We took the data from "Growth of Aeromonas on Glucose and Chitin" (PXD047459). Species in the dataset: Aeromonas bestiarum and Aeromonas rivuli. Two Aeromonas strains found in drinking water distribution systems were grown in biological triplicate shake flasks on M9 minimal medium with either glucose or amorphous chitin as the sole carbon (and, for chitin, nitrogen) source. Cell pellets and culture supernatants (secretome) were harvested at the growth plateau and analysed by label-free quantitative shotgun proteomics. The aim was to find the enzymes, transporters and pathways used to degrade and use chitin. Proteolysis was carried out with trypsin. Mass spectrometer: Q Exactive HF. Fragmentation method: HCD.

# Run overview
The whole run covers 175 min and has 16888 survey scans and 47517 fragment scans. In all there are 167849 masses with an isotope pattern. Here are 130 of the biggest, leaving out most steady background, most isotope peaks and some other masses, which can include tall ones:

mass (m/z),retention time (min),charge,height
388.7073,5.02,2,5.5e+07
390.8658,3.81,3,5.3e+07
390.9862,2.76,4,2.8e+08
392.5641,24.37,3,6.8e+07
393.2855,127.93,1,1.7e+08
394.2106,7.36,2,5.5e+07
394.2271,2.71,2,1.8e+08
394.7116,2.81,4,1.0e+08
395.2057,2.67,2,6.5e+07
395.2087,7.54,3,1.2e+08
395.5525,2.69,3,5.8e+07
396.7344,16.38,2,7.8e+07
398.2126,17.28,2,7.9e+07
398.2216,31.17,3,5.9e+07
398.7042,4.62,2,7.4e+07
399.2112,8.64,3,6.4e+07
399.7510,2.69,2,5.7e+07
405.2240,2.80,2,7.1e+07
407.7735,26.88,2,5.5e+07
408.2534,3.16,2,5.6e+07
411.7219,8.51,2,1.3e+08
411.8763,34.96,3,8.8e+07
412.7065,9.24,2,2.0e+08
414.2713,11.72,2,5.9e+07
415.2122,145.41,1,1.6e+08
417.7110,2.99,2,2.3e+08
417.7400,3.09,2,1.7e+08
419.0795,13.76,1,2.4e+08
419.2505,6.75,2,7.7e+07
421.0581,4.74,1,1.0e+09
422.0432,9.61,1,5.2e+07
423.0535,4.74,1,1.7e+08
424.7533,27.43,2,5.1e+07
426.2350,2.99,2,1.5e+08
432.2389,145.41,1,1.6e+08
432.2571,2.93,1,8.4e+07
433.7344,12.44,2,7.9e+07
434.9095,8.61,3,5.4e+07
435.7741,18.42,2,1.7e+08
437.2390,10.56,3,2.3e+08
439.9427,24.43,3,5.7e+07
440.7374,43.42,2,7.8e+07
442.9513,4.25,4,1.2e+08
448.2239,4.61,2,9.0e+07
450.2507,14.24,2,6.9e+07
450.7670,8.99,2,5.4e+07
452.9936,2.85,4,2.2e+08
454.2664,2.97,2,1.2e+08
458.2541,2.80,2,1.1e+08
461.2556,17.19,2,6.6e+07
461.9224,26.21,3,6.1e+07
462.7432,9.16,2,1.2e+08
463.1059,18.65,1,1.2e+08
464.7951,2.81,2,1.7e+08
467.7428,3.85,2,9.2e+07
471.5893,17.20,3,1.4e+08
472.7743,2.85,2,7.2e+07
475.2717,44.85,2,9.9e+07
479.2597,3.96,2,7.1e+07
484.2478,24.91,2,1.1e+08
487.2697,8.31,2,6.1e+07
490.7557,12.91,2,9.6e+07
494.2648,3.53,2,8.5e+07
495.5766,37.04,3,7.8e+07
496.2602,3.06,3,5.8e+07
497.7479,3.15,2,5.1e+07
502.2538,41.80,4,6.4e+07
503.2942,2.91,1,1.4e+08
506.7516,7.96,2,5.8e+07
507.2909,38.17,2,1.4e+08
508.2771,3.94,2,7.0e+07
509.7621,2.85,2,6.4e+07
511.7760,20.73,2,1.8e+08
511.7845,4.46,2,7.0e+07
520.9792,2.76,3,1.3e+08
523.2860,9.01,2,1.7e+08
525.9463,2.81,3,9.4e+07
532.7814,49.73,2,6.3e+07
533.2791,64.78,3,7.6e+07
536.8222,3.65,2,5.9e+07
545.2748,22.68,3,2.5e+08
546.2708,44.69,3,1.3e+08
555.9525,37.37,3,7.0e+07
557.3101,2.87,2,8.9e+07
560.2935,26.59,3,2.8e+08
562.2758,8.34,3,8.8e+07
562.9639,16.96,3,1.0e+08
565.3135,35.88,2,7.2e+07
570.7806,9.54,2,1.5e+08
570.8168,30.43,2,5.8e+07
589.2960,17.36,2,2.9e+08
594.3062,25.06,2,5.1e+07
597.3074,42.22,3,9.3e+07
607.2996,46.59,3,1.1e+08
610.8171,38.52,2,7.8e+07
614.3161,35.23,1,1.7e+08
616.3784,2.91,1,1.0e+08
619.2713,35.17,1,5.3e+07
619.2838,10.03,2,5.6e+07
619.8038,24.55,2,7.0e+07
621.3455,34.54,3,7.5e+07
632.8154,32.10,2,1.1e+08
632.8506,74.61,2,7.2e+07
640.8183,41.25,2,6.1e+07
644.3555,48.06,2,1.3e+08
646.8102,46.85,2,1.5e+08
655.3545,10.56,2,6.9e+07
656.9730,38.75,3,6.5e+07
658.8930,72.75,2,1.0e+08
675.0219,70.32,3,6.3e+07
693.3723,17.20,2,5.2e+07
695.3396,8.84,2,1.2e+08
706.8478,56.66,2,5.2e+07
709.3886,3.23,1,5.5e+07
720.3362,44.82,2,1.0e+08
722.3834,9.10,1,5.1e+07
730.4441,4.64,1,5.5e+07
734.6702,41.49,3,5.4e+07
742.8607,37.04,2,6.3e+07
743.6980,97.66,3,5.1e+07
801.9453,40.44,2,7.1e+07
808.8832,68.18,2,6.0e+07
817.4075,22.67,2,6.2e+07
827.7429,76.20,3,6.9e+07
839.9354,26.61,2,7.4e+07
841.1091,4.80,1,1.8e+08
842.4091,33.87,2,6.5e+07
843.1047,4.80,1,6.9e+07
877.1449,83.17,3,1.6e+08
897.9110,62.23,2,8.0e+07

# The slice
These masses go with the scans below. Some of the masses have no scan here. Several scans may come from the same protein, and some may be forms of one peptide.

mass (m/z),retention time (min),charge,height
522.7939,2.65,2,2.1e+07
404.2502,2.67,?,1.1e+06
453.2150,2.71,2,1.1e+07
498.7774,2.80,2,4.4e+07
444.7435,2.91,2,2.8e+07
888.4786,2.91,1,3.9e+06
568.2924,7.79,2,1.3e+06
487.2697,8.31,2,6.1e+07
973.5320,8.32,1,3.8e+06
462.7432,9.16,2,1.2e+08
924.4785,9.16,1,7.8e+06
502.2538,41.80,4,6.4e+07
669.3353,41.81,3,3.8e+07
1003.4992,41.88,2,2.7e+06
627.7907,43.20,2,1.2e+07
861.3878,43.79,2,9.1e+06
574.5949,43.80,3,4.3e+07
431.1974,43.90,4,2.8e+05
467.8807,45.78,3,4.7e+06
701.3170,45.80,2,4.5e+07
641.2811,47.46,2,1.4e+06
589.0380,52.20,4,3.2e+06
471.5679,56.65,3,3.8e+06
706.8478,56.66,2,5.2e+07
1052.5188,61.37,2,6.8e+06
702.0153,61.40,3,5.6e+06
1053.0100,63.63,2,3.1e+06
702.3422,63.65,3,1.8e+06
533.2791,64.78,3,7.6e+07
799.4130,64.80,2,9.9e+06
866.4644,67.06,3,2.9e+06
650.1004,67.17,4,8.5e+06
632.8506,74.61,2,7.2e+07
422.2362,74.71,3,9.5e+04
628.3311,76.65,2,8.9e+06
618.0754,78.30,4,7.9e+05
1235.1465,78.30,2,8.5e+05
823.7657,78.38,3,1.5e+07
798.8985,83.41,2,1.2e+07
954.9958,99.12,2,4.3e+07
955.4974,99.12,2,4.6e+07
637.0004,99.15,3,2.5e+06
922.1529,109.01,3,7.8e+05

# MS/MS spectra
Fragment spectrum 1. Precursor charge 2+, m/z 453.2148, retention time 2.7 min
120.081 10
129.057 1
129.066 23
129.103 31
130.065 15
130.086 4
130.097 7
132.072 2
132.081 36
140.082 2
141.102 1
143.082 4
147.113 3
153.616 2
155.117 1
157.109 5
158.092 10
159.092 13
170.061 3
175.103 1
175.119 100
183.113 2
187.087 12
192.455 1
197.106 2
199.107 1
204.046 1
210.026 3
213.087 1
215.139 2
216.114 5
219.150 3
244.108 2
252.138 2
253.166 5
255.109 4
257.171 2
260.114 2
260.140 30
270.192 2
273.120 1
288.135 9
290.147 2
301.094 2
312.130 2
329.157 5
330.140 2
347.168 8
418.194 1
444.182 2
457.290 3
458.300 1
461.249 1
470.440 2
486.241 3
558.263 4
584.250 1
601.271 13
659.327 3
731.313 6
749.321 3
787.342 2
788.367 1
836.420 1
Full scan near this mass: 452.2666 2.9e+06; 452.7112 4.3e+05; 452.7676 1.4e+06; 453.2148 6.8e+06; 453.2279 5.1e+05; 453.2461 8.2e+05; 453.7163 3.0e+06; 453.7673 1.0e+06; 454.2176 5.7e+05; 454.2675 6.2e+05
Interpretation: TWDRGDR [moderate, 80%]; alternatively anything else [very low, 20%]
Peak labels:
* 157.109 = y1-H2O+
* 158.092 = y1-NH3+
* 159.092 = immonium W
* 175.119 = y1+
* 252.138 = y4++
* 260.140 = a2+
* 273.120 = y2-NH3+
* 288.135 = b2+
* 290.147 = y2+
* 329.157 = y3-H2O+
* 330.140 = y3-NH3+
* 347.168 = y3+
* 444.182 = internal DRGD
* 486.241 = y4-NH3+
* 601.271 = y5-NH3+
* 731.313 = b6+

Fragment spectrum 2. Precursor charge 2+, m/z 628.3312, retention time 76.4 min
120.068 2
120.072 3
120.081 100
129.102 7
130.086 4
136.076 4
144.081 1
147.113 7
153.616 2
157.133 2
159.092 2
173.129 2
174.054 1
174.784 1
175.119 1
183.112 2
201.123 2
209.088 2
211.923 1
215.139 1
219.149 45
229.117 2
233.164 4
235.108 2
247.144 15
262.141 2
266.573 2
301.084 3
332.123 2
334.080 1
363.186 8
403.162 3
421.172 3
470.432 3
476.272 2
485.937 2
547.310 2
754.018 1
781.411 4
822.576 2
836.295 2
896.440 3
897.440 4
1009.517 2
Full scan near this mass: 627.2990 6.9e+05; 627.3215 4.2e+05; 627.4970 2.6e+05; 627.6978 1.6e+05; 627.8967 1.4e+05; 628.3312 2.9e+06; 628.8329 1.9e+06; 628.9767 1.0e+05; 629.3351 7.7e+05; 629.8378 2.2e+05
Interpretation: VFIDFSAITDK [very high, 99%]
Peak labels:
* 120.081 = immonium F
* 129.102 = y1-H2O+
* 130.086 = y1-NH3+
* 147.113 = y1+
* 201.123 = internal ID-CO
* 215.139 = internal IT
* 219.149 = a2+
* 229.117 = internal ID
* 235.108 = internal FS
* 247.144 = b2+
* 262.141 = y2+
* 363.186 = y3+
* 421.172 = internal DFSA
* 476.272 = y4+
* 547.310 = y5+
* 781.411 = y7+
* 896.440 = y8+
* 897.440 = y8+ isotope
* 1009.517 = y9+

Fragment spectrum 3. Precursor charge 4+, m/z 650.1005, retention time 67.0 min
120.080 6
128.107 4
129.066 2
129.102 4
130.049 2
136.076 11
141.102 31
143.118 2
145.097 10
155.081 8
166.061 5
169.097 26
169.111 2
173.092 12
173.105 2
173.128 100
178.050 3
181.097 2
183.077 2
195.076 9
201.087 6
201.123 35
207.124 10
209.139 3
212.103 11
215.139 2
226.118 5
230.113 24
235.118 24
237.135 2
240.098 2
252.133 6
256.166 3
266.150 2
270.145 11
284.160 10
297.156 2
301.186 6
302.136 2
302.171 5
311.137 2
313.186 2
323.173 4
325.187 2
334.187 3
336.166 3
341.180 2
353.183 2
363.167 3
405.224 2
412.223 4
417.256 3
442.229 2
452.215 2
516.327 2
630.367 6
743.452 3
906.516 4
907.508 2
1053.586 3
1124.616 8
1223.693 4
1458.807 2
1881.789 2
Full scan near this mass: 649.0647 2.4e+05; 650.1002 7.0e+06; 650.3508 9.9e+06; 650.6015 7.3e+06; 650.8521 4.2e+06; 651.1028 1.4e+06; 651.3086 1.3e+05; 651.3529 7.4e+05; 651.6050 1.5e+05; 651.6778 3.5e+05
Interpretation: SLTQPATAEAGLPHVAFYLNVNRK [high, 90%]
Peak labels:
* 120.080 = immonium F
* 129.066 = internal AG
* 129.102 = y1-H2O+
* 136.076 = immonium Y
* 141.102 = internal PA-CO
* 145.097 = internal AT-CO
* 155.081 = internal AT-H2O
* 169.097 = internal PA
* 173.092 = internal AT
* 173.128 = a2+
* 183.077 = internal AE-H2O
* 201.087 = internal AE
* 201.123 = b2+
* 207.124 = internal PH-CO
* 209.139 = internal HV-CO
* 212.103 = internal TQ-H2O
* 215.139 = internal LT
* 226.118 = internal QP
* 230.113 = internal TQ
* 235.118 = internal PH
* 237.135 = internal HV
* 252.133 = internal PAT-H2O
* 270.145 = internal PAT
* 284.160 = b3-H2O+
* 297.156 = internal QPA
* 302.136 = internal TAE
* 302.171 = b3+
* 311.137 = internal FY
* 334.187 = internal PHV
* 341.180 = internal PATA
* 405.224 = internal GLPH
* 412.223 = b4-H2O+
* 417.256 = y3+
* 516.327 = y4+
* 630.367 = y5+
* 743.452 = y6+
* 906.516 = y7+
* 1053.586 = y8+
* 1124.616 = y9+
* 1223.693 = y10+

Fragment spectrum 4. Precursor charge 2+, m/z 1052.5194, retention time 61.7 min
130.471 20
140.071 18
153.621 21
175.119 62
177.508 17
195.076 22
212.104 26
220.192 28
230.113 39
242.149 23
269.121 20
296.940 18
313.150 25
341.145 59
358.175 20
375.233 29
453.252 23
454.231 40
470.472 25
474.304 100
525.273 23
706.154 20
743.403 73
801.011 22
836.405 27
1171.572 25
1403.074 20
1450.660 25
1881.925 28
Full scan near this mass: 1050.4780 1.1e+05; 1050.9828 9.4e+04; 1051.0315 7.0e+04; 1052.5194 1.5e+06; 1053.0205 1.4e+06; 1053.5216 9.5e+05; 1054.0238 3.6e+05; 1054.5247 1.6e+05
Interpretation: QTGALALYDENGQPGDVSLR [high, 90%]
Peak labels:
* 175.119 = y1+
* 212.104 = b2-H2O+
* 230.113 = b2+
* 242.149 = internal GAL
* 269.121 = b3-H2O+
* 341.145 = b4-NH3+
* 358.175 = b4+
* 375.233 = y3+
* 453.252 = b5-H2O+
* 454.231 = b5-NH3+
* 474.304 = y4+
* 525.273 = b6-NH3+
* 743.403 = y7+
* 1171.572 = y11+

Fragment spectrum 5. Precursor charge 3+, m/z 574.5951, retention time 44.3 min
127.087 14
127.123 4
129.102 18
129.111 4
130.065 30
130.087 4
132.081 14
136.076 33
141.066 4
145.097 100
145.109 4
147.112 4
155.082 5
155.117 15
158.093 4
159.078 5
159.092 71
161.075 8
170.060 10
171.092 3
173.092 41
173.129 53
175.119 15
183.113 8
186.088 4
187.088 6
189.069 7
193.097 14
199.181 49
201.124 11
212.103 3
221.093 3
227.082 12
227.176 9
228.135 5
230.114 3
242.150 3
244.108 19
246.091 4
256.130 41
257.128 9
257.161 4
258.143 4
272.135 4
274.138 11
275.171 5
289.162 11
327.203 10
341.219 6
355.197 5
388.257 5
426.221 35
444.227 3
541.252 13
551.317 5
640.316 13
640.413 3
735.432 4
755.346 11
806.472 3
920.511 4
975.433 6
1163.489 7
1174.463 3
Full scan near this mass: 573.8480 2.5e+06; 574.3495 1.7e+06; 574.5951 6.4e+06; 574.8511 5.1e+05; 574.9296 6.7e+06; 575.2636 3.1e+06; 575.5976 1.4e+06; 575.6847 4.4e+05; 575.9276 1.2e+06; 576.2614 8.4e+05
Interpretation: TATVWGMGYDVDHNR [very high, 99%]
Peak labels:
* 136.076 = immonium Y
* 145.097 = a2+
* 155.082 = b2-H2O+
* 158.093 = y1-NH3+
* 159.092 = immonium W
* 161.075 = internal GM-CO
* 173.092 = b2+
* 173.129 = internal TV-CO
* 175.119 = y1+
* 183.113 = internal TV-H2O
* 189.069 = internal GM
* 193.097 = internal GY-CO
* 201.124 = internal TV
* 221.093 = internal GY
* 244.108 = internal WG
* 246.091 = internal GMG
* 256.130 = b3-H2O+
* 272.135 = y2-NH3+
* 274.138 = b3+
* 289.162 = y2+
* 355.197 = b4-H2O+
* 426.221 = y3+
* 444.227 = internal TVWG
* 541.252 = y4+
* 640.316 = y5+
* 755.346 = y6+
* 975.433 = y8+
* 1163.489 = y10+

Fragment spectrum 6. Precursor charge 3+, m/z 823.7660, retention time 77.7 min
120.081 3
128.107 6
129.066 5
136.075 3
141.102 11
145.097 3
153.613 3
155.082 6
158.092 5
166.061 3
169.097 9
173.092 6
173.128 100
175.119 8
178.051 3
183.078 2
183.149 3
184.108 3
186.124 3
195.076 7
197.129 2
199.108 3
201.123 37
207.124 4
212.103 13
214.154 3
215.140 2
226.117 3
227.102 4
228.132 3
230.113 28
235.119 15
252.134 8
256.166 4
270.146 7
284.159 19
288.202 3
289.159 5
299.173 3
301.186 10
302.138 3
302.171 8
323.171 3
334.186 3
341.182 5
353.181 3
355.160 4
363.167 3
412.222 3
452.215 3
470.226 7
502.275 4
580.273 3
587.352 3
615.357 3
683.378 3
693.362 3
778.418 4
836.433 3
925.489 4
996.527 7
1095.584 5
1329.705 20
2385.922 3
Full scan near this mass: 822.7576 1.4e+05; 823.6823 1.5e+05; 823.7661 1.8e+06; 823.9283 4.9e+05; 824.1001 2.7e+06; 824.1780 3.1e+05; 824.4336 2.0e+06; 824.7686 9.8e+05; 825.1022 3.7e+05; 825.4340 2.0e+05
Relative to scan 3, the neutral mass is about 128.10 Da lighter. Shared peaks include that scan's b2+ and b3+. Moved by the same mass: that scan's y3+ to 289.159 (y2+ here), y5+ to 502.275 (y4+ here), y6+ to 615.357 (y5+ here), y7+ to 778.418 (y6+ here), y8+ to 925.489 (y7+ here).
Interpretation: SLTQPATAEAGLPHVAFYLNVNR [very high, 99%]
Peak labels:
* 120.081 = immonium F
* 129.066 = internal AG
* 136.075 = immonium Y
* 141.102 = internal PA-CO
* 145.097 = internal AT-CO
* 155.082 = internal AT-H2O
* 158.092 = y1-NH3+
* 169.097 = internal PA
* 173.092 = internal AT
* 173.128 = a2+
* 175.119 = y1+
* 197.129 = internal LT-H2O
* 201.123 = b2+
* 207.124 = internal PH-CO
* 212.103 = internal TQ-H2O
* 215.140 = internal LT
* 226.117 = internal QP
* 228.132 = internal LN
* 230.113 = internal TQ
* 235.119 = internal PH
* 252.134 = internal PAT-H2O
* 270.146 = internal PAT
* 284.159 = b3-H2O+
* 289.159 = y2+
* 302.171 = b3+
* 334.186 = internal PHV
* 341.182 = internal PATA
* 412.222 = b4-H2O+
* 470.226 = internal PATAE
* 502.275 = y4+
* 615.357 = y5+
* 778.418 = y6+
* 925.489 = y7+
* 996.527 = y8+
* 1329.705 = y11+

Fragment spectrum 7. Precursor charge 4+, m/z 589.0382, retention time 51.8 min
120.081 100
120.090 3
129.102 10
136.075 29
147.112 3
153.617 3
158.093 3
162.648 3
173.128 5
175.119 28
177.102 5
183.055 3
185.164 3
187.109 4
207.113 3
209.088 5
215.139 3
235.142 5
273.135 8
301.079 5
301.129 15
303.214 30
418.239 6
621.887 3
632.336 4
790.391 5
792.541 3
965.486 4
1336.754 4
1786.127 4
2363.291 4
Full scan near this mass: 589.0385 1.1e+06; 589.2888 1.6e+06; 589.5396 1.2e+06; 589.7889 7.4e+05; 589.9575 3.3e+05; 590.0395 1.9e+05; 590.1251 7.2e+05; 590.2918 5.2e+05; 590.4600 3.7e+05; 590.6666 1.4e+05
Interpretation: HYYVVGAHVSFQGFEDVDKR [high, 90%]
Peak labels:
* 120.081 = immonium F
* 136.075 = immonium Y
* 158.093 = y1-NH3+
* 175.119 = y1+
* 187.109 = internal VS
* 273.135 = a2+
* 301.129 = b2+
* 303.214 = y2+
* 418.239 = y3+
* 632.336 = y5+
* 790.391 = b7+
* 965.486 = y8+

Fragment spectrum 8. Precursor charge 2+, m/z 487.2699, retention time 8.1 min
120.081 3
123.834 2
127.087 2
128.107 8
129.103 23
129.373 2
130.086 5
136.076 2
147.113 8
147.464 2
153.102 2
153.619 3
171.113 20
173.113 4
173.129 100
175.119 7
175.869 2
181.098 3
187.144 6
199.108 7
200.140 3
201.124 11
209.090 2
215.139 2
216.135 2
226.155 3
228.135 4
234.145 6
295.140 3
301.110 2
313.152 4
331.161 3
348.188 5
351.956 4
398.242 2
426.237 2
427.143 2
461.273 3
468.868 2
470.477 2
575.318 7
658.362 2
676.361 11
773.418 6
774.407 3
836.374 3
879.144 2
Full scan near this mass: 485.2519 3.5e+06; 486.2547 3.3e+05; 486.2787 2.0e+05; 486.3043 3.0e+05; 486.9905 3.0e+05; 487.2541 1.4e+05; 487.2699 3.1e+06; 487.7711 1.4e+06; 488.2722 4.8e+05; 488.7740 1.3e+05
Interpretation: SLPTNLNSK [very high, 99%]
Peak labels:
* 129.103 = y1-H2O+
* 130.086 = y1-NH3+
* 147.113 = y1+
* 171.113 = internal PT-CO
* 173.129 = a2+
* 181.098 = internal PT-H2O
* 199.108 = internal PT
* 200.140 = internal NL-CO
* 201.124 = b2+
* 216.135 = y2-H2O+
* 228.135 = internal NL
* 234.145 = y2+
* 295.140 = internal PTN-H2O
* 313.152 = internal PTN
* 331.161 = y3-NH3+
* 348.188 = y3+
* 426.237 = internal LPTN
* 461.273 = y4+
* 575.318 = y5+
* 658.362 = y6-H2O+
* 676.361 = y6+
* 773.418 = y7+

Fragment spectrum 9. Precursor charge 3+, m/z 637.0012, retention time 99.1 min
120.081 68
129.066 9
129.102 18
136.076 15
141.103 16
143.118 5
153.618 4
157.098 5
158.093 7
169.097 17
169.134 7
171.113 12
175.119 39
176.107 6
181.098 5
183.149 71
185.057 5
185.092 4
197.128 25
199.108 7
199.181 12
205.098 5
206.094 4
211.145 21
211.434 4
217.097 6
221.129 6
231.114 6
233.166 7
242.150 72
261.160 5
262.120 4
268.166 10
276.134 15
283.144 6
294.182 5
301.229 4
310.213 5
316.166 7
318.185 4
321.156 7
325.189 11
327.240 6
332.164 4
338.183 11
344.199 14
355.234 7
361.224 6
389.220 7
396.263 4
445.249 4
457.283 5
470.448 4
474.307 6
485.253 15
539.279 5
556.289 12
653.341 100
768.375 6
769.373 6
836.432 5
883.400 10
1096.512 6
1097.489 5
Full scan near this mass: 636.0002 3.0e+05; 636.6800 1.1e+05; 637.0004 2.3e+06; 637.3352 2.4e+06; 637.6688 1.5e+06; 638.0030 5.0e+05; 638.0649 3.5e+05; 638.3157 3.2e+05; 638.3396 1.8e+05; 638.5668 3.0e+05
Interpretation: GALLFTPLGGVDDPAFYR [very high, 99%]
Peak labels:
* 120.081 = immonium F
* 129.066 = b2+
* 129.102 = internal GV-CO
* 136.076 = immonium Y
* 141.103 = internal PA-CO
* 143.118 = internal LG-CO
* 157.098 = internal GV
* 158.093 = y1-NH3+
* 169.097 = internal PA
* 171.113 = internal LG
* 175.119 = y1+
* 181.098 = internal TP-H2O
* 183.149 = internal PL-CO
* 199.108 = internal TP
* 211.145 = internal PL
* 233.166 = internal LF-CO
* 242.150 = b3+
* 261.160 = internal LF
* 268.166 = internal PLG
* 316.166 = internal PAF
* 321.156 = y2-NH3+
* 325.189 = internal PLGG
* 327.240 = a4+
* 338.183 = y2+
* 355.234 = b4+
* 485.253 = y3+
* 539.279 = internal PLGGVD
* 556.289 = y4+
* 653.341 = y5+
* 768.375 = y6+
* 769.373 = y14-NH3++
* 883.400 = y7+
* 1096.512 = y10+

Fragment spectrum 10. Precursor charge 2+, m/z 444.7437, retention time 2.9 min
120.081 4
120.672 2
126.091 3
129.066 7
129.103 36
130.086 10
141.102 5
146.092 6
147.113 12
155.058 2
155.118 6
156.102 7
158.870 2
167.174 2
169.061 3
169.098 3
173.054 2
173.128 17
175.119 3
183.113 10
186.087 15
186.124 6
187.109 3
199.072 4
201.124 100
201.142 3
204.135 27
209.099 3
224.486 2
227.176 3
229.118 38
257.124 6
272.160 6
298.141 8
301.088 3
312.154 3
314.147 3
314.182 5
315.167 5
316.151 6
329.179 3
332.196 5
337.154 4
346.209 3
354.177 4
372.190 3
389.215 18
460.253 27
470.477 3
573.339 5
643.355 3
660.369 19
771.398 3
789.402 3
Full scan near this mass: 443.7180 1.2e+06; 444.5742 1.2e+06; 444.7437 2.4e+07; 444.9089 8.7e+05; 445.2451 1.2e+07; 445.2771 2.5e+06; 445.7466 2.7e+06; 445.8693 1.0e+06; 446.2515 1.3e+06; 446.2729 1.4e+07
Interpretation: VESLAGQGK [very high, 99%]
Peak labels:
* 129.066 = internal AG
* 129.103 = y1-H2O+
* 130.086 = y1-NH3+
* 147.113 = y1+
* 186.087 = internal GQ
* 186.124 = y2-H2O+
* 187.109 = y2-NH3+
* 201.124 = a2+
* 204.135 = y2+
* 229.118 = b2+
* 257.124 = internal AGQ
* 272.160 = internal SLA
* 298.141 = b3-H2O+
* 314.147 = internal AGQG
* 314.182 = y3-H2O+
* 315.167 = y3-NH3+
* 316.151 = b3+
* 332.196 = y3+
* 372.190 = y4-NH3+
* 389.215 = y4+
* 460.253 = y5+
* 573.339 = y6+
* 660.369 = y7+
* 771.398 = y8-H2O+

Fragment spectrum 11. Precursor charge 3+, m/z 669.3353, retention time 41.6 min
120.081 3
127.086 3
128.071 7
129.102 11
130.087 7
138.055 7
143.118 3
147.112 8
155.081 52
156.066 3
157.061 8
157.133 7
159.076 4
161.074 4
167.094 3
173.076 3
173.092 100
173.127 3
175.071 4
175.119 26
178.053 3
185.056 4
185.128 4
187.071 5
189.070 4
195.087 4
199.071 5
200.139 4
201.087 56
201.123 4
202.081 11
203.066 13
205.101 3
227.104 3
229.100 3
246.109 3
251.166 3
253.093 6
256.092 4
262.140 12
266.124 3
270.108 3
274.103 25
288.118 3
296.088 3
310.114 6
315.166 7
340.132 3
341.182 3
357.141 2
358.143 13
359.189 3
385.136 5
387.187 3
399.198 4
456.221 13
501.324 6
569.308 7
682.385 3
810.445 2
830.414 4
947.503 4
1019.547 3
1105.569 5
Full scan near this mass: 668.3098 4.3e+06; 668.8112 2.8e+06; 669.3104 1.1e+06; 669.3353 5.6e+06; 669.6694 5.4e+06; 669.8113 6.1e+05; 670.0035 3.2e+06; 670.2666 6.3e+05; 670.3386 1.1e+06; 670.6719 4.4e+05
Interpretation: AESDALSNLSAHQLLGHDK [very high, 99%]
Peak labels:
* 129.102 = y1-H2O+
* 130.087 = y1-NH3+
* 147.112 = y1+
* 157.133 = internal AL-CO
* 159.076 = internal SA
* 167.094 = internal GH-CO
* 173.092 = a2+
* 173.127 = internal LS-CO
* 175.071 = internal SD-CO
* 185.056 = internal SD-H2O
* 185.128 = internal AL
* 187.071 = internal DA
* 195.087 = internal GH
* 201.087 = b2+
* 201.123 = internal LS
* 202.081 = internal SN
* 203.066 = internal SD
* 253.093 = internal HD
* 256.092 = internal SDA-H2O
* 262.140 = y2+
* 266.124 = internal HQ
* 270.108 = b3-H2O+
* 274.103 = internal SDA
* 288.118 = b3+
* 310.114 = internal GHD
* 315.166 = internal LSN
* 385.136 = b4-H2O+
* 387.187 = internal SDAL
* 399.198 = y3+
* 456.221 = y4+
* 569.308 = y5+
* 682.385 = y6+
* 810.445 = y7+
* 947.503 = y8+
* 1105.569 = y10+

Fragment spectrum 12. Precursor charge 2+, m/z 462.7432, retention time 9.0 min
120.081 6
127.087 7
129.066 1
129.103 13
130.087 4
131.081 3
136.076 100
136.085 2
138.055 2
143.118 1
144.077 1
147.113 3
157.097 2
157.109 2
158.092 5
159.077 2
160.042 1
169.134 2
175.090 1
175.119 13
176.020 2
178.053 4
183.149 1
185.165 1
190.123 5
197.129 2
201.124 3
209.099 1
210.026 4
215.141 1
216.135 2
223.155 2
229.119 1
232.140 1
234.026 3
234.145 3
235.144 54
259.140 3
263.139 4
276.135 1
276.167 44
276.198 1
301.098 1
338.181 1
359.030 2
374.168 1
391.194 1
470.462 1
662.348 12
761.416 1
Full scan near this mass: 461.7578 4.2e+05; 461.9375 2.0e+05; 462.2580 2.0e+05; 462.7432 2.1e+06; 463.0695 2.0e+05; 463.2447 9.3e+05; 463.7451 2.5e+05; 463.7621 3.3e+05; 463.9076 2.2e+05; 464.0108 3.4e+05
Interpretation: YVSALDTR [very high, 98%]
Peak labels:
* 131.081 = internal SA-CO
* 136.076 = immonium Y
* 157.109 = y1-H2O+
* 158.092 = y1-NH3+
* 159.077 = internal SA
* 175.119 = y1+
* 201.124 = internal LD-CO
* 229.119 = internal LD
* 235.144 = a2+
* 259.140 = y2-NH3+
* 263.139 = b2+
* 276.167 = y2+
* 374.168 = y3-NH3+
* 391.194 = y3+
* 662.348 = y6+
* 761.416 = y7+

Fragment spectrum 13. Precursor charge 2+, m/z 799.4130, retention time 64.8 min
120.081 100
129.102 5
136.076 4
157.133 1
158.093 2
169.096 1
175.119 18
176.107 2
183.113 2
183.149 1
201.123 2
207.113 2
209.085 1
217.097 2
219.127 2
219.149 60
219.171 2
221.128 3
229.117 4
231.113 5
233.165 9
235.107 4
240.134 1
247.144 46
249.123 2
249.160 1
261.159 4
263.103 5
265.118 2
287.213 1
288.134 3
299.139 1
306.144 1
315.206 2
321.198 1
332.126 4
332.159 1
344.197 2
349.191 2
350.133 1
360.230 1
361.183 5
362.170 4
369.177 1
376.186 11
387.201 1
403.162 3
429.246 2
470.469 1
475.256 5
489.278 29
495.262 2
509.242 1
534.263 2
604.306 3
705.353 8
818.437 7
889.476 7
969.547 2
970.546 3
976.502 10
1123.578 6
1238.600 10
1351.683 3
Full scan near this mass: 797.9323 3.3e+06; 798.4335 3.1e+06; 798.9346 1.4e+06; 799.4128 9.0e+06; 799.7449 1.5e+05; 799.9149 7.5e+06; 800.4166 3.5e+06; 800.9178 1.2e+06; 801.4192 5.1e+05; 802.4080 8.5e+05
Compared with scan 2, the neutral mass is about 342.16 Da heavier. Recurring here: that scan's b2+. Moved by the same mass: that scan's y1+ to 489.278 (y4+ here), y2+ to 604.306 (y5+ here), y3+ to 705.353 (y6+ here), y4+ to 818.437 (y7+ here), y5+ to 889.476 (y8+ here).
Interpretation: VFIDFSAITDKGER [very high, 99%]
Peak labels:
* 120.081 = immonium F
* 158.093 = y1-NH3+
* 175.119 = y1+
* 201.123 = internal ID-CO
* 207.113 = internal FS-CO
* 217.097 = internal FS-H2O
* 219.149 = a2+
* 229.117 = internal ID
* 233.165 = internal FI-CO
* 235.107 = internal FS
* 247.144 = b2+
* 261.159 = internal FI
* 263.103 = internal DF
* 288.134 = internal FSA-H2O
* 306.144 = internal FSA
* 332.126 = internal DFS-H2O
* 350.133 = internal DFS
* 360.230 = b3+
* 361.183 = y3+
* 376.186 = internal FID
* 475.256 = b4+
* 489.278 = y4+
* 604.306 = y5+
* 705.353 = y6+
* 818.437 = y7+
* 889.476 = y8+
* 976.502 = y9+
* 1123.578 = y10+
* 1238.600 = y11+
* 1351.683 = y12+

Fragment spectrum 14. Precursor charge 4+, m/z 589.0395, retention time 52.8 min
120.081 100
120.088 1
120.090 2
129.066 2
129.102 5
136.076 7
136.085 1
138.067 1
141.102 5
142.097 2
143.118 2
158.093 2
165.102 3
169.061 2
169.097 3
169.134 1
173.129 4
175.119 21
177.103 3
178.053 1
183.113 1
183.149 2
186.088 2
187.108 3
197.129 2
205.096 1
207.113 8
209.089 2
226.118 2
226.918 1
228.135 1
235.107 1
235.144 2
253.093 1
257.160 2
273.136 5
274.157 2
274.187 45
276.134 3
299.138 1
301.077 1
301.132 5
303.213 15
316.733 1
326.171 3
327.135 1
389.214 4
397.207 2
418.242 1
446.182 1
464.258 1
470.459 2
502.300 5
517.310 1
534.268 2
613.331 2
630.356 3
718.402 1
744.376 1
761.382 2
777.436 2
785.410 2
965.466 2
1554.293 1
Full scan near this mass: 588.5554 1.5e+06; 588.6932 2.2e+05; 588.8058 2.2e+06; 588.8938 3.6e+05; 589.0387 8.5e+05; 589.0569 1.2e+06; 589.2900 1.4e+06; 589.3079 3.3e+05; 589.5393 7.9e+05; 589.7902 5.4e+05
The same precursor as scan 7. The peaks in common include that scan's b2+, y1+, y2+, y3+ and y8+.
Interpretation: HYYVVGAHVSFQGFEDVDKR [high, 90%]
Peak labels:
* 120.081 = immonium F
* 129.066 = internal GA
* 136.076 = immonium Y
* 158.093 = y1-NH3+
* 169.097 = internal VS-H2O
* 175.119 = y1+
* 177.103 = internal GF-CO
* 186.088 = internal QG
* 187.108 = internal VS
* 205.096 = internal GF
* 207.113 = internal SF-CO
* 228.135 = internal VGA
* 235.107 = internal SF
* 273.136 = a2+
* 276.134 = internal FQ
* 299.138 = internal YY-CO
* 301.132 = b2+
* 303.213 = y2+
* 327.135 = internal YY
* 418.242 = y3+
* 446.182 = b3-H2O+
* 517.310 = y4+
* 761.382 = y6+
* 965.466 = y8+

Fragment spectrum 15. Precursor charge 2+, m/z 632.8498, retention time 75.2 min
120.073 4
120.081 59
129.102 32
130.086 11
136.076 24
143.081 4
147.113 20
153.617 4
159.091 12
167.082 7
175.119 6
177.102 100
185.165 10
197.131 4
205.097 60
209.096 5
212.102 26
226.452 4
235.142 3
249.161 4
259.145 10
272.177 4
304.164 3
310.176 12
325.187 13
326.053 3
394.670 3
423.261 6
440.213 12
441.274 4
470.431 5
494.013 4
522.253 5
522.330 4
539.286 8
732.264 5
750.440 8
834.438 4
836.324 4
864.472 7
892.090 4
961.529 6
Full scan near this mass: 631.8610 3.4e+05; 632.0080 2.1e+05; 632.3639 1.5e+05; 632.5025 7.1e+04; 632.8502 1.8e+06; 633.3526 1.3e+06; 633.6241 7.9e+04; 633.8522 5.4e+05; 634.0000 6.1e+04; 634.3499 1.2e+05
Interpretation: GFVPNLDVIYK [very high, 99%]
Peak labels:
* 120.081 = immonium F
* 129.102 = y1-H2O+
* 130.086 = y1-NH3+
* 136.076 = immonium Y
* 147.113 = y1+
* 177.102 = a2+
* 205.097 = b2+
* 212.102 = internal PN
* 304.164 = b3+
* 310.176 = y2+
* 325.187 = internal PNL
* 423.261 = y3+
* 440.213 = internal PNLD
* 522.330 = y4+
* 539.286 = internal PNLDV
* 750.440 = y6+
* 864.472 = y7+
* 961.529 = y8+

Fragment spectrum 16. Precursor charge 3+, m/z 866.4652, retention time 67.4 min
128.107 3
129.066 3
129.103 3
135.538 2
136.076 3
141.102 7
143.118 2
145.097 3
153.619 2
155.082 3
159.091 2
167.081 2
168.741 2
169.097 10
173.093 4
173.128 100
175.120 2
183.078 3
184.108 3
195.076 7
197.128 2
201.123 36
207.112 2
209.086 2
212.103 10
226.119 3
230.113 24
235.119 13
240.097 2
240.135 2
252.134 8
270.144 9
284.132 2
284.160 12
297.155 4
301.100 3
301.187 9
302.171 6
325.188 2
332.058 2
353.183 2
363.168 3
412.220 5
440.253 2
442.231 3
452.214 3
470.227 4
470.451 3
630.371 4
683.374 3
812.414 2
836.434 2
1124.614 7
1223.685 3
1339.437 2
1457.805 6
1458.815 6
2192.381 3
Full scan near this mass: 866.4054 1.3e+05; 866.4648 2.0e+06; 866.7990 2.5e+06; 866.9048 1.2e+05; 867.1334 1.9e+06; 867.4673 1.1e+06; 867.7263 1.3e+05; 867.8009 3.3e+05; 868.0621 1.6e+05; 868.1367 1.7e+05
Same neutral mass as scan 3, at another charge and at about the same time. Shared peaks include that scan's b2+, b3+, y5+, y9+ and y10+.
Interpretation: SLTQPATAEAGLPHVAFYLNVNRK [high, 90%]
Peak labels:
* 129.066 = internal AG
* 129.103 = y1-H2O+
* 136.076 = immonium Y
* 141.102 = internal PA-CO
* 145.097 = internal AT-CO
* 155.082 = internal AT-H2O
* 169.097 = internal PA
* 173.093 = internal AT
* 173.128 = a2+
* 201.123 = b2+
* 212.103 = internal TQ-H2O
* 226.119 = internal QP
* 230.113 = internal TQ
* 235.119 = internal PH
* 252.134 = internal PAT-H2O
* 270.144 = internal PAT
* 284.160 = b3-H2O+
* 297.155 = internal QPA
* 302.171 = b3+
* 412.220 = b4-H2O+
* 440.253 = internal LTQP
* 470.227 = internal PATAE
* 630.371 = y5+
* 1124.614 = y9+
* 1223.685 = y10+
* 1457.805 = y12+
* 1458.815 = y12+ isotope

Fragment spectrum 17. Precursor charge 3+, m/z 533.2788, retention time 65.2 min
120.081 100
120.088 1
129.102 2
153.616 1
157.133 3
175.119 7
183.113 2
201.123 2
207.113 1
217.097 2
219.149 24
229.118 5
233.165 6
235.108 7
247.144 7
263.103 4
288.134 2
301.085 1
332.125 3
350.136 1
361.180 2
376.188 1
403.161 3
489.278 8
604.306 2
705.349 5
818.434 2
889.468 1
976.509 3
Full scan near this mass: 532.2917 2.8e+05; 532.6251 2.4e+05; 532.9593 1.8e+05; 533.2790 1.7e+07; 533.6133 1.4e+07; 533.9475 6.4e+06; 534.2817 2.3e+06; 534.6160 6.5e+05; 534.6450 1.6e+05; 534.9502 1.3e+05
The same neutral mass as scan 13, at another charge and at about the same time. Recurring here: that scan's y1+, y3+, y4+, y5+, y6+, y7+, y8+ and y9+.
Interpretation: VFIDFSAITDKGER [very high, 99%]
Peak labels:
* 120.081 = immonium F
* 175.119 = y1+
* 201.123 = internal ID-CO
* 207.113 = internal FS-CO
* 217.097 = internal FS-H2O
* 219.149 = a2+
* 229.118 = internal ID
* 235.108 = internal FS
* 247.144 = b2+
* 263.103 = internal DF
* 332.125 = internal DFS-H2O
* 350.136 = internal DFS
* 361.180 = y3+
* 376.188 = internal FID
* 489.278 = y4+
* 604.306 = y5+
* 705.349 = y6+
* 818.434 = y7+
* 889.468 = y8+
* 976.509 = y9+

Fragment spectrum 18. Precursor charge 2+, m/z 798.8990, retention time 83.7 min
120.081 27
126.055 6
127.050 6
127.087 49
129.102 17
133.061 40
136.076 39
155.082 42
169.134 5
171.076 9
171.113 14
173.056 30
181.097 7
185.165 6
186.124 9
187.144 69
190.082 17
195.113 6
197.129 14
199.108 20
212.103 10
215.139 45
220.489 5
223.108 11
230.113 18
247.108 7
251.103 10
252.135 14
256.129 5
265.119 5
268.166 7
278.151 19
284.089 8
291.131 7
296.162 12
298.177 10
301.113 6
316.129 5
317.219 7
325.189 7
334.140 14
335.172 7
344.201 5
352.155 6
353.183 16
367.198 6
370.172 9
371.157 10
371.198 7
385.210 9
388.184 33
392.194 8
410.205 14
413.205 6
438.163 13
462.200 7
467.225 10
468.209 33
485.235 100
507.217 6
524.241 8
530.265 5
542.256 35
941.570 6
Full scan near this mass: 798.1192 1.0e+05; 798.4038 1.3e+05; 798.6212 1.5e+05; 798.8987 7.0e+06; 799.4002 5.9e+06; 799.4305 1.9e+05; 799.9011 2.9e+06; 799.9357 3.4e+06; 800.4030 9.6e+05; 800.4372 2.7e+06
Interpretation: TLTSYTQIFGPPTGN [very high, 99%]
Peak labels:
* 120.081 = immonium F
* 127.087 = internal GP-CO
* 133.061 = y1+
* 136.076 = immonium Y
* 155.082 = internal GP
* 171.113 = internal PT-CO
* 173.056 = y2-NH3+
* 181.097 = internal PT-H2O
* 187.144 = a2+
* 190.082 = y2+
* 195.113 = internal PP
* 197.129 = b2-H2O+
* 199.108 = internal PT
* 212.103 = internal TQ-H2O
* 215.139 = b2+
* 223.108 = internal SY-CO
* 230.113 = internal TQ
* 247.108 = internal YT-H2O
* 251.103 = internal SY
* 252.135 = internal GPP
* 256.129 = internal PTG
* 265.119 = internal YT
* 278.151 = internal PPT-H2O
* 291.131 = y3+
* 296.162 = internal PPT
* 298.177 = b3-H2O+
* 353.183 = internal GPPT
* 370.172 = y4-H2O+
* 371.157 = y4-NH3+
* 385.210 = b4-H2O+
* 388.184 = y4+
* 467.225 = y5-H2O+
* 468.209 = y5-NH3+
* 485.235 = y5+
* 542.256 = y6+

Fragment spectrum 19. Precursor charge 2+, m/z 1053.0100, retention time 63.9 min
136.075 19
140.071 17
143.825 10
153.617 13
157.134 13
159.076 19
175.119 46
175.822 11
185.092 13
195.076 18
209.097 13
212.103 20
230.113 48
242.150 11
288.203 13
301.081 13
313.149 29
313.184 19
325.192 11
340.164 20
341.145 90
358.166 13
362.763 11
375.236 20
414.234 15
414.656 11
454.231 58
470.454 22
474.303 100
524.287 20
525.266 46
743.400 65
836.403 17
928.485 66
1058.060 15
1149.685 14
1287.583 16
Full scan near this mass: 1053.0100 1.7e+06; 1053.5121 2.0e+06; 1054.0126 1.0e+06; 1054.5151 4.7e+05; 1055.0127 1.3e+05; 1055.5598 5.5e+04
Compared with scan 4, this peptide measures about 0.98 Da heavier. The peaks in common include that scan's b2+, y1+, y3+, y4+ and y7+.
Interpretation: QTGALALYDEN[Deamidated]GQPGDVSLR [high, 90%]
Peak labels:
* 136.075 = immonium Y
* 159.076 = internal TG
* 175.119 = y1+
* 212.103 = b2-H2O+
* 230.113 = b2+
* 242.150 = internal GAL
* 288.203 = y2+
* 340.164 = b4-H2O+
* 341.145 = b4-NH3+
* 375.236 = y3+
* 454.231 = b5-NH3+
* 474.303 = y4+
* 524.287 = b6-H2O+
* 525.266 = b6-NH3+
* 743.400 = y7+
* 928.485 = y9+
* 1287.583 = y12+

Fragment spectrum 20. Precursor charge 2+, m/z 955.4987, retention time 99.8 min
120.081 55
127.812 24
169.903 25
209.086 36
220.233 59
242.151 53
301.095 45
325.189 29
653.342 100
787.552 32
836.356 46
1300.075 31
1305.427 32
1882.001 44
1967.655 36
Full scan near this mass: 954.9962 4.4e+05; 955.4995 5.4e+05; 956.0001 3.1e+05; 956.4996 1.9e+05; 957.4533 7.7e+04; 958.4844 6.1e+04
Interpretation: GALLFTPLGGVDDPAFYR picked at isotope +1 [low, 60%]; alternatively anything else [low, 40%]
Peak labels:
* 120.081 = immonium F
* 242.151 = b3+
* 325.189 = internal PLGG
* 653.342 = y5+

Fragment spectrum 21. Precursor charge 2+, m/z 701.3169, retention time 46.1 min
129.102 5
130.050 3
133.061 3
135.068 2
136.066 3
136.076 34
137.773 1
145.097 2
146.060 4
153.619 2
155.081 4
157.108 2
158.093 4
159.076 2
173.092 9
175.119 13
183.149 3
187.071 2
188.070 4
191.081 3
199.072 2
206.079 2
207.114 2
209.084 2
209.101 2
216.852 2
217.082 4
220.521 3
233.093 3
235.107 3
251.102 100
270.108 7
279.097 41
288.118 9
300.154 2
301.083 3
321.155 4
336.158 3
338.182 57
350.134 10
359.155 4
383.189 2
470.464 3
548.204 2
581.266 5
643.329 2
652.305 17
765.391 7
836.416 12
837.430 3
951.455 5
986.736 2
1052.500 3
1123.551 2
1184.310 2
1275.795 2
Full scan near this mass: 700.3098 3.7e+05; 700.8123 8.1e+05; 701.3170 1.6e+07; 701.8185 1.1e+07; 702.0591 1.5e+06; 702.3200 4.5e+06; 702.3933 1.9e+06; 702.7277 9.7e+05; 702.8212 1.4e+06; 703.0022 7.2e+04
Interpretation: DYATDAIAQDYR [very high, 99%]
Peak labels:
* 136.076 = immonium Y
* 145.097 = internal AT-CO
* 155.081 = internal AT-H2O
* 157.108 = y1-H2O+
* 158.093 = y1-NH3+
* 159.076 = internal DA-CO
* 173.092 = internal AT
* 175.119 = y1+
* 187.071 = internal DA
* 199.072 = internal TD-H2O
* 207.114 = internal YA-CO
* 217.082 = internal TD
* 235.107 = internal YA
* 251.102 = a2+
* 270.108 = internal ATD-H2O
* 279.097 = b2+
* 288.118 = internal ATD
* 300.154 = internal DAI
* 321.155 = y2-NH3+
* 336.158 = internal YAT
* 338.182 = y2+
* 350.134 = b3+
* 359.155 = internal ATDA
* 548.204 = b5-H2O+
* 581.266 = y4+
* 652.305 = y5+
* 765.391 = y6+
* 951.455 = y8+
* 1052.500 = y9+

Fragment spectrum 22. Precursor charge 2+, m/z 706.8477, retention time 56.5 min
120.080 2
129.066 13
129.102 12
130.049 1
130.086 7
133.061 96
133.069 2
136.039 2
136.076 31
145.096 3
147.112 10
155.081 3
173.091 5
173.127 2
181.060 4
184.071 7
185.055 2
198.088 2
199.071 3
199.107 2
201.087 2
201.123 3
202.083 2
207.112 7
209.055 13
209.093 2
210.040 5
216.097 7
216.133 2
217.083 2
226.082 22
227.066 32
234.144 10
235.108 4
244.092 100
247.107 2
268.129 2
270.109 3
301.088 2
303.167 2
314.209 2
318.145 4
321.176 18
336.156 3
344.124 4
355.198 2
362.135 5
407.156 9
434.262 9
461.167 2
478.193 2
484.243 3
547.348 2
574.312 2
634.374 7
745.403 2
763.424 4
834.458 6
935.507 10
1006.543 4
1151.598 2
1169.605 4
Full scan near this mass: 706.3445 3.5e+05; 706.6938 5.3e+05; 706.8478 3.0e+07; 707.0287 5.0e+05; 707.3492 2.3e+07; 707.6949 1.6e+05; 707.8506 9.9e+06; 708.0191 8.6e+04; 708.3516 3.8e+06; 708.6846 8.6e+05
Interpretation: DQYATAESLLSSK [very high, 99%]
Peak labels:
* 129.102 = y1-H2O+
* 130.086 = y1-NH3+
* 136.076 = immonium Y
* 145.096 = internal AT-CO
* 147.112 = y1+
* 155.081 = internal AT-H2O
* 173.091 = internal AT
* 173.127 = internal SL-CO
* 199.071 = internal ES-H2O
* 201.087 = internal AE
* 201.123 = internal SL
* 207.112 = internal YA-CO
* 216.097 = a2+
* 216.133 = y2-H2O+
* 217.083 = internal ES
* 226.082 = b2-H2O+
* 227.066 = b2-NH3+
* 234.144 = y2+
* 235.108 = internal YA
* 244.092 = b2+
* 303.167 = y3-H2O+
* 314.209 = internal SLL
* 318.145 = internal YAT-H2O
* 321.176 = y3+
* 336.156 = internal YAT
* 407.156 = b3+
* 434.262 = y4+
* 461.167 = b4-NH3+
* 478.193 = b4+
* 547.348 = y5+
* 634.374 = y6+
* 745.403 = y7-H2O+
* 763.424 = y7+
* 834.458 = y8+
* 935.507 = y9+
* 1006.543 = y10+
* 1151.598 = y11-H2O+
* 1169.605 = y11+

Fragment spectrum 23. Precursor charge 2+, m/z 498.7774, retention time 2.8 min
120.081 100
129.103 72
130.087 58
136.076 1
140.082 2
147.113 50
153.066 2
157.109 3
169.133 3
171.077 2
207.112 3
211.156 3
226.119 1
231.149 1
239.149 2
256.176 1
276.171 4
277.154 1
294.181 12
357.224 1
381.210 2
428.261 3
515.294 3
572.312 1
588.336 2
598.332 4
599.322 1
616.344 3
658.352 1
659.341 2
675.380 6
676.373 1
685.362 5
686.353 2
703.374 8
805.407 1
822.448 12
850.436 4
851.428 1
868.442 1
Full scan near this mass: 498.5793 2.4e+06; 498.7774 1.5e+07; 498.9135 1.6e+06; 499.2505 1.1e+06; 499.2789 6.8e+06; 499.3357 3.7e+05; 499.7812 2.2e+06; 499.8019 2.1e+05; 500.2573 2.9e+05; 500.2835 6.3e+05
Interpretation: RVTASTSFK [very high, 99%]
Peak labels:
* 120.081 = immonium F
* 129.103 = y1-H2O+
* 130.087 = y1-NH3+
* 147.113 = y1+
* 239.149 = b2-NH3+
* 256.176 = b2+
* 276.171 = y2-H2O+
* 277.154 = y2-NH3+
* 294.181 = y2+
* 357.224 = b3+
* 381.210 = y3+
* 428.261 = b4+
* 515.294 = b5+
* 598.332 = b6-H2O+
* 616.344 = b6+
* 675.380 = a7+
* 685.362 = b7-H2O+
* 686.353 = b7-NH3+
* 703.374 = b7+
* 822.448 = a8+
* 850.436 = b8+

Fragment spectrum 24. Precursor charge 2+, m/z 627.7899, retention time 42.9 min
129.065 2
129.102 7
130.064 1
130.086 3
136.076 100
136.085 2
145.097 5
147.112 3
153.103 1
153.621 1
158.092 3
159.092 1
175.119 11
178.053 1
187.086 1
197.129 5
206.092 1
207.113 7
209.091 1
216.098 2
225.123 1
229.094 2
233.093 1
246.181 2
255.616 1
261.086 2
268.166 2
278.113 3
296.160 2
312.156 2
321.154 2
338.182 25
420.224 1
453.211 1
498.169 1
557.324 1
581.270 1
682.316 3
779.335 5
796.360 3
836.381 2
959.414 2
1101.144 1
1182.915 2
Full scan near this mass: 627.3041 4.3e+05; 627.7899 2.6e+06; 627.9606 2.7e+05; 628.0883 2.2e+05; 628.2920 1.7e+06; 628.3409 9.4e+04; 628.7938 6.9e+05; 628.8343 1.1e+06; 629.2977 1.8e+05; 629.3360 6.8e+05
Interpretation: [Gln->pyro-Glu]-QLAYNTQDYR [very high, 99%]
Peak labels:
* 136.076 = immonium Y
* 158.092 = y1-NH3+
* 175.119 = y1+
* 197.129 = a2+
* 207.113 = b2-H2O+
* 216.098 = internal NT
* 225.123 = b2+
* 268.166 = a3+
* 278.113 = internal YN
* 296.160 = b3+
* 321.154 = y2-NH3+
* 338.182 = y2+
* 453.211 = y3+
* 581.270 = y4+
* 682.316 = y5+
* 779.335 = y6-NH3+
* 796.360 = y6+
* 959.414 = y7+

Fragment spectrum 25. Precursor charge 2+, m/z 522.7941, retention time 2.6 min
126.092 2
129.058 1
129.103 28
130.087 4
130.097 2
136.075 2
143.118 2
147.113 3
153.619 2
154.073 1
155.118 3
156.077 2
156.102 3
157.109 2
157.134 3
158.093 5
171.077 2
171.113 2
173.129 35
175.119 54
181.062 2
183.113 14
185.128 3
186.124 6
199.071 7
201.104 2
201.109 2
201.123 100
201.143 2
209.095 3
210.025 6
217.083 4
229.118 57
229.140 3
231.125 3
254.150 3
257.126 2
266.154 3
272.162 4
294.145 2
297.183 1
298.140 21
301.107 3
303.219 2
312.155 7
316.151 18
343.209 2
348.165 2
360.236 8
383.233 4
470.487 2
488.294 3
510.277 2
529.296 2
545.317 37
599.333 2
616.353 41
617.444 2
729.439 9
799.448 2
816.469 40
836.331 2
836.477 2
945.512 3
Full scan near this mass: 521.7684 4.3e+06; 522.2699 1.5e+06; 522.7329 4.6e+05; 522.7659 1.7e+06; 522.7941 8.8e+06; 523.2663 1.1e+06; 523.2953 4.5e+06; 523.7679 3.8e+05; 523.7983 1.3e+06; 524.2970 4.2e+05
Against scan 10, this peptide measures about 156.10 Da heavier. Shared peaks include that scan's b2+ and b3+. Moved by the same mass: that scan's y2+ to 360.236 (y3+ here), y3+ to 488.294 (y4+ here), y4+ to 545.317 (y5+ here), y5+ to 616.353 (y6+ here), y6+ to 729.439 (y7+ here).
Interpretation: VESLAGQGKR [very high, 99%]
Peak labels:
* 157.109 = y1-H2O+
* 157.134 = internal LA-CO
* 158.093 = y1-NH3+
* 175.119 = y1+
* 185.128 = internal LA
* 186.124 = internal GK
* 199.071 = internal ES-H2O
* 201.123 = a2+
* 217.083 = internal ES
* 229.118 = b2+
* 254.150 = internal SLA-H2O
* 257.126 = internal AGQ
* 272.162 = internal SLA
* 298.140 = b3-H2O+
* 316.151 = b3+
* 343.209 = y3-NH3+
* 360.236 = y3+
* 488.294 = y4+
* 545.317 = y5+
* 616.353 = y6+
* 729.439 = y7+
* 799.448 = y8-NH3+
* 816.469 = y8+
* 945.512 = y9+

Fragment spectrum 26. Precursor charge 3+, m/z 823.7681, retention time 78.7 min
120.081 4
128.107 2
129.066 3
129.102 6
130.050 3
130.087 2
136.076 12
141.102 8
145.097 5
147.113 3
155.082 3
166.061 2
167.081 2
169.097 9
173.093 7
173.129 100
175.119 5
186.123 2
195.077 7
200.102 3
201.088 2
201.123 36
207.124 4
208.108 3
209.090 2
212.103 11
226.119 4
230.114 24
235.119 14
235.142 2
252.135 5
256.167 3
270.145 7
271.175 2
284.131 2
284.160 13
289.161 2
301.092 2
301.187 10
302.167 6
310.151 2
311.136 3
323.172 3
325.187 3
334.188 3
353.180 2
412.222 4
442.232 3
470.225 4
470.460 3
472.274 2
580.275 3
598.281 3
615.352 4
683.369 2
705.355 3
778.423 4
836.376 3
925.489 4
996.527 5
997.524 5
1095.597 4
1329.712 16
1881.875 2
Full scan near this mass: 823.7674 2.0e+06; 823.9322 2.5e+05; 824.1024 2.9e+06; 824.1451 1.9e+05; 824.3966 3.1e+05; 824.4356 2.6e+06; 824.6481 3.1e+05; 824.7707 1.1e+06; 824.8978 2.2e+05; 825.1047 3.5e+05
The same precursor as scan 6. The peaks in common include that scan's b3+, y1+, y2+, y5+, y6+, y7+, y8+ and y11+.
Interpretation: SLTQPATAEAGLPHVAFYLNVNR [high, 90%]
Peak labels:
* 120.081 = immonium F
* 129.066 = internal AG
* 136.076 = immonium Y
* 141.102 = internal PA-CO
* 145.097 = internal AT-CO
* 155.082 = internal AT-H2O
* 169.097 = internal PA
* 173.093 = internal AT
* 173.129 = a2+
* 175.119 = y1+
* 201.088 = internal AE
* 201.123 = b2+
* 207.124 = internal PH-CO
* 212.103 = internal TQ-H2O
* 226.119 = internal QP
* 230.114 = internal TQ
* 235.119 = internal PH
* 252.135 = internal PAT-H2O
* 270.145 = internal PAT
* 284.160 = b3-H2O+
* 289.161 = y2+
* 302.167 = b3+
* 334.188 = internal PHV
* 412.222 = b4-H2O+
* 470.225 = internal PATAE
* 615.352 = y5+
* 778.423 = y6+
* 925.489 = y7+
* 996.527 = y8+
* 997.524 = y8+ isotope
* 1095.597 = y9+
* 1329.712 = y11+

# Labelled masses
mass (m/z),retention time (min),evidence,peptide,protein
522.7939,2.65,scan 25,VESLAGQGKR,ahh1
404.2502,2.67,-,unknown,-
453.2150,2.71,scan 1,TWDRGDR (uncertain),"ahh1, if the peptide is right"
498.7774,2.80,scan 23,RVTASTSFK,ahh1
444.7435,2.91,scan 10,VESLAGQGK,ahh1
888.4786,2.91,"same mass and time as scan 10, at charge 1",VESLAGQGK,ahh1
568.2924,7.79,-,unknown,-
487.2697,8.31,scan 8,SLPTNLNSK,ahh1
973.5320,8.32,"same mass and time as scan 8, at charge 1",SLPTNLNSK,ahh1
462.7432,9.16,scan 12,YVSALDTR,ahh1
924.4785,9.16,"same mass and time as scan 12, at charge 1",YVSALDTR,ahh1
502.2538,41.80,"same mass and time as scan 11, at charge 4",AESDALSNLSAHQLLGHDK,ahh1
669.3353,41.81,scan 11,AESDALSNLSAHQLLGHDK,ahh1
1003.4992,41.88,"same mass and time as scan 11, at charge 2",AESDALSNLSAHQLLGHDK,ahh1
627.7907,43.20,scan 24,[Gln->pyro-Glu]-QLAYNTQDYR,ahh1
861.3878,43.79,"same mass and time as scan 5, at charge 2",TATVWGMGYDVDHNR,ahh1
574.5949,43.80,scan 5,TATVWGMGYDVDHNR,ahh1
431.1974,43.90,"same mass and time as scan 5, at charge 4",TATVWGMGYDVDHNR,ahh1
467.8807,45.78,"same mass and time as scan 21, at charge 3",DYATDAIAQDYR,ahh1
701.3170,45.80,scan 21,DYATDAIAQDYR,ahh1
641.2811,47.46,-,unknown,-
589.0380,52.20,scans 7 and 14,HYYVVGAHVSFQGFEDVDKR,ahh1
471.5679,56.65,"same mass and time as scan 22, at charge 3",DQYATAESLLSSK,ahh1
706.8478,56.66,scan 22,DQYATAESLLSSK,ahh1
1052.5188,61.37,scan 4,QTGALALYDENGQPGDVSLR,ahh1
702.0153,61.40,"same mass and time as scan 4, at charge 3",QTGALALYDENGQPGDVSLR,ahh1
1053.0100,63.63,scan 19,QTGALALYDEN[Deamidated]GQPGDVSLR,ahh1
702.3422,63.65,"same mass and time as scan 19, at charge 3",QTGALALYDEN[Deamidated]GQPGDVSLR,ahh1
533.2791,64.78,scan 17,VFIDFSAITDKGER,ahh1
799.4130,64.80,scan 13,VFIDFSAITDKGER,ahh1
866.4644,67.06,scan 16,SLTQPATAEAGLPHVAFYLNVNRK,ahh1
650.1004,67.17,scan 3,SLTQPATAEAGLPHVAFYLNVNRK,ahh1
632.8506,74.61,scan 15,GFVPNLDVIYK,ahh1
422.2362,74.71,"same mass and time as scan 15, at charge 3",GFVPNLDVIYK,ahh1
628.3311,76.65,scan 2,VFIDFSAITDK,ahh1
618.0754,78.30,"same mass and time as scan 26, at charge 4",SLTQPATAEAGLPHVAFYLNVNR,ahh1
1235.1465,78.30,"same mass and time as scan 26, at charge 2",SLTQPATAEAGLPHVAFYLNVNR,ahh1
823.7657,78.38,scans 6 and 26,SLTQPATAEAGLPHVAFYLNVNR,ahh1
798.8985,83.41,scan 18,TLTSYTQIFGPPTGN,ahh1
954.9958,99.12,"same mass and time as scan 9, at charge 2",GALLFTPLGGVDDPAFYR,ahh1
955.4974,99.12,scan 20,GALLFTPLGGVDDPAFYR picked at isotope +1 (uncertain),"ahh1, if the peptide is right"
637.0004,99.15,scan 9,GALLFTPLGGVDDPAFYR,ahh1
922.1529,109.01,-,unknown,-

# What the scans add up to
- Scans 2, 3, 4, 5, 6, 7, 8, 9, 10, 11, 12, 13, 14, 15, 16, 17, 18, 19, 21, 22, 23, 24, 25 and 26: 19 peptides of Hemolysin Ahh1 (ahh1, A0ABT7PUF9, Aeromonas bestiarum). These scans cover residues 87-100, 127-144, 149-158, 162-185, 276-287, 302-310, 349-358, 376-403, 411-421, 450-469, 471-479, 535-542 and 568-621 of its 621 residues. Scans 1 and 20 may belong here too.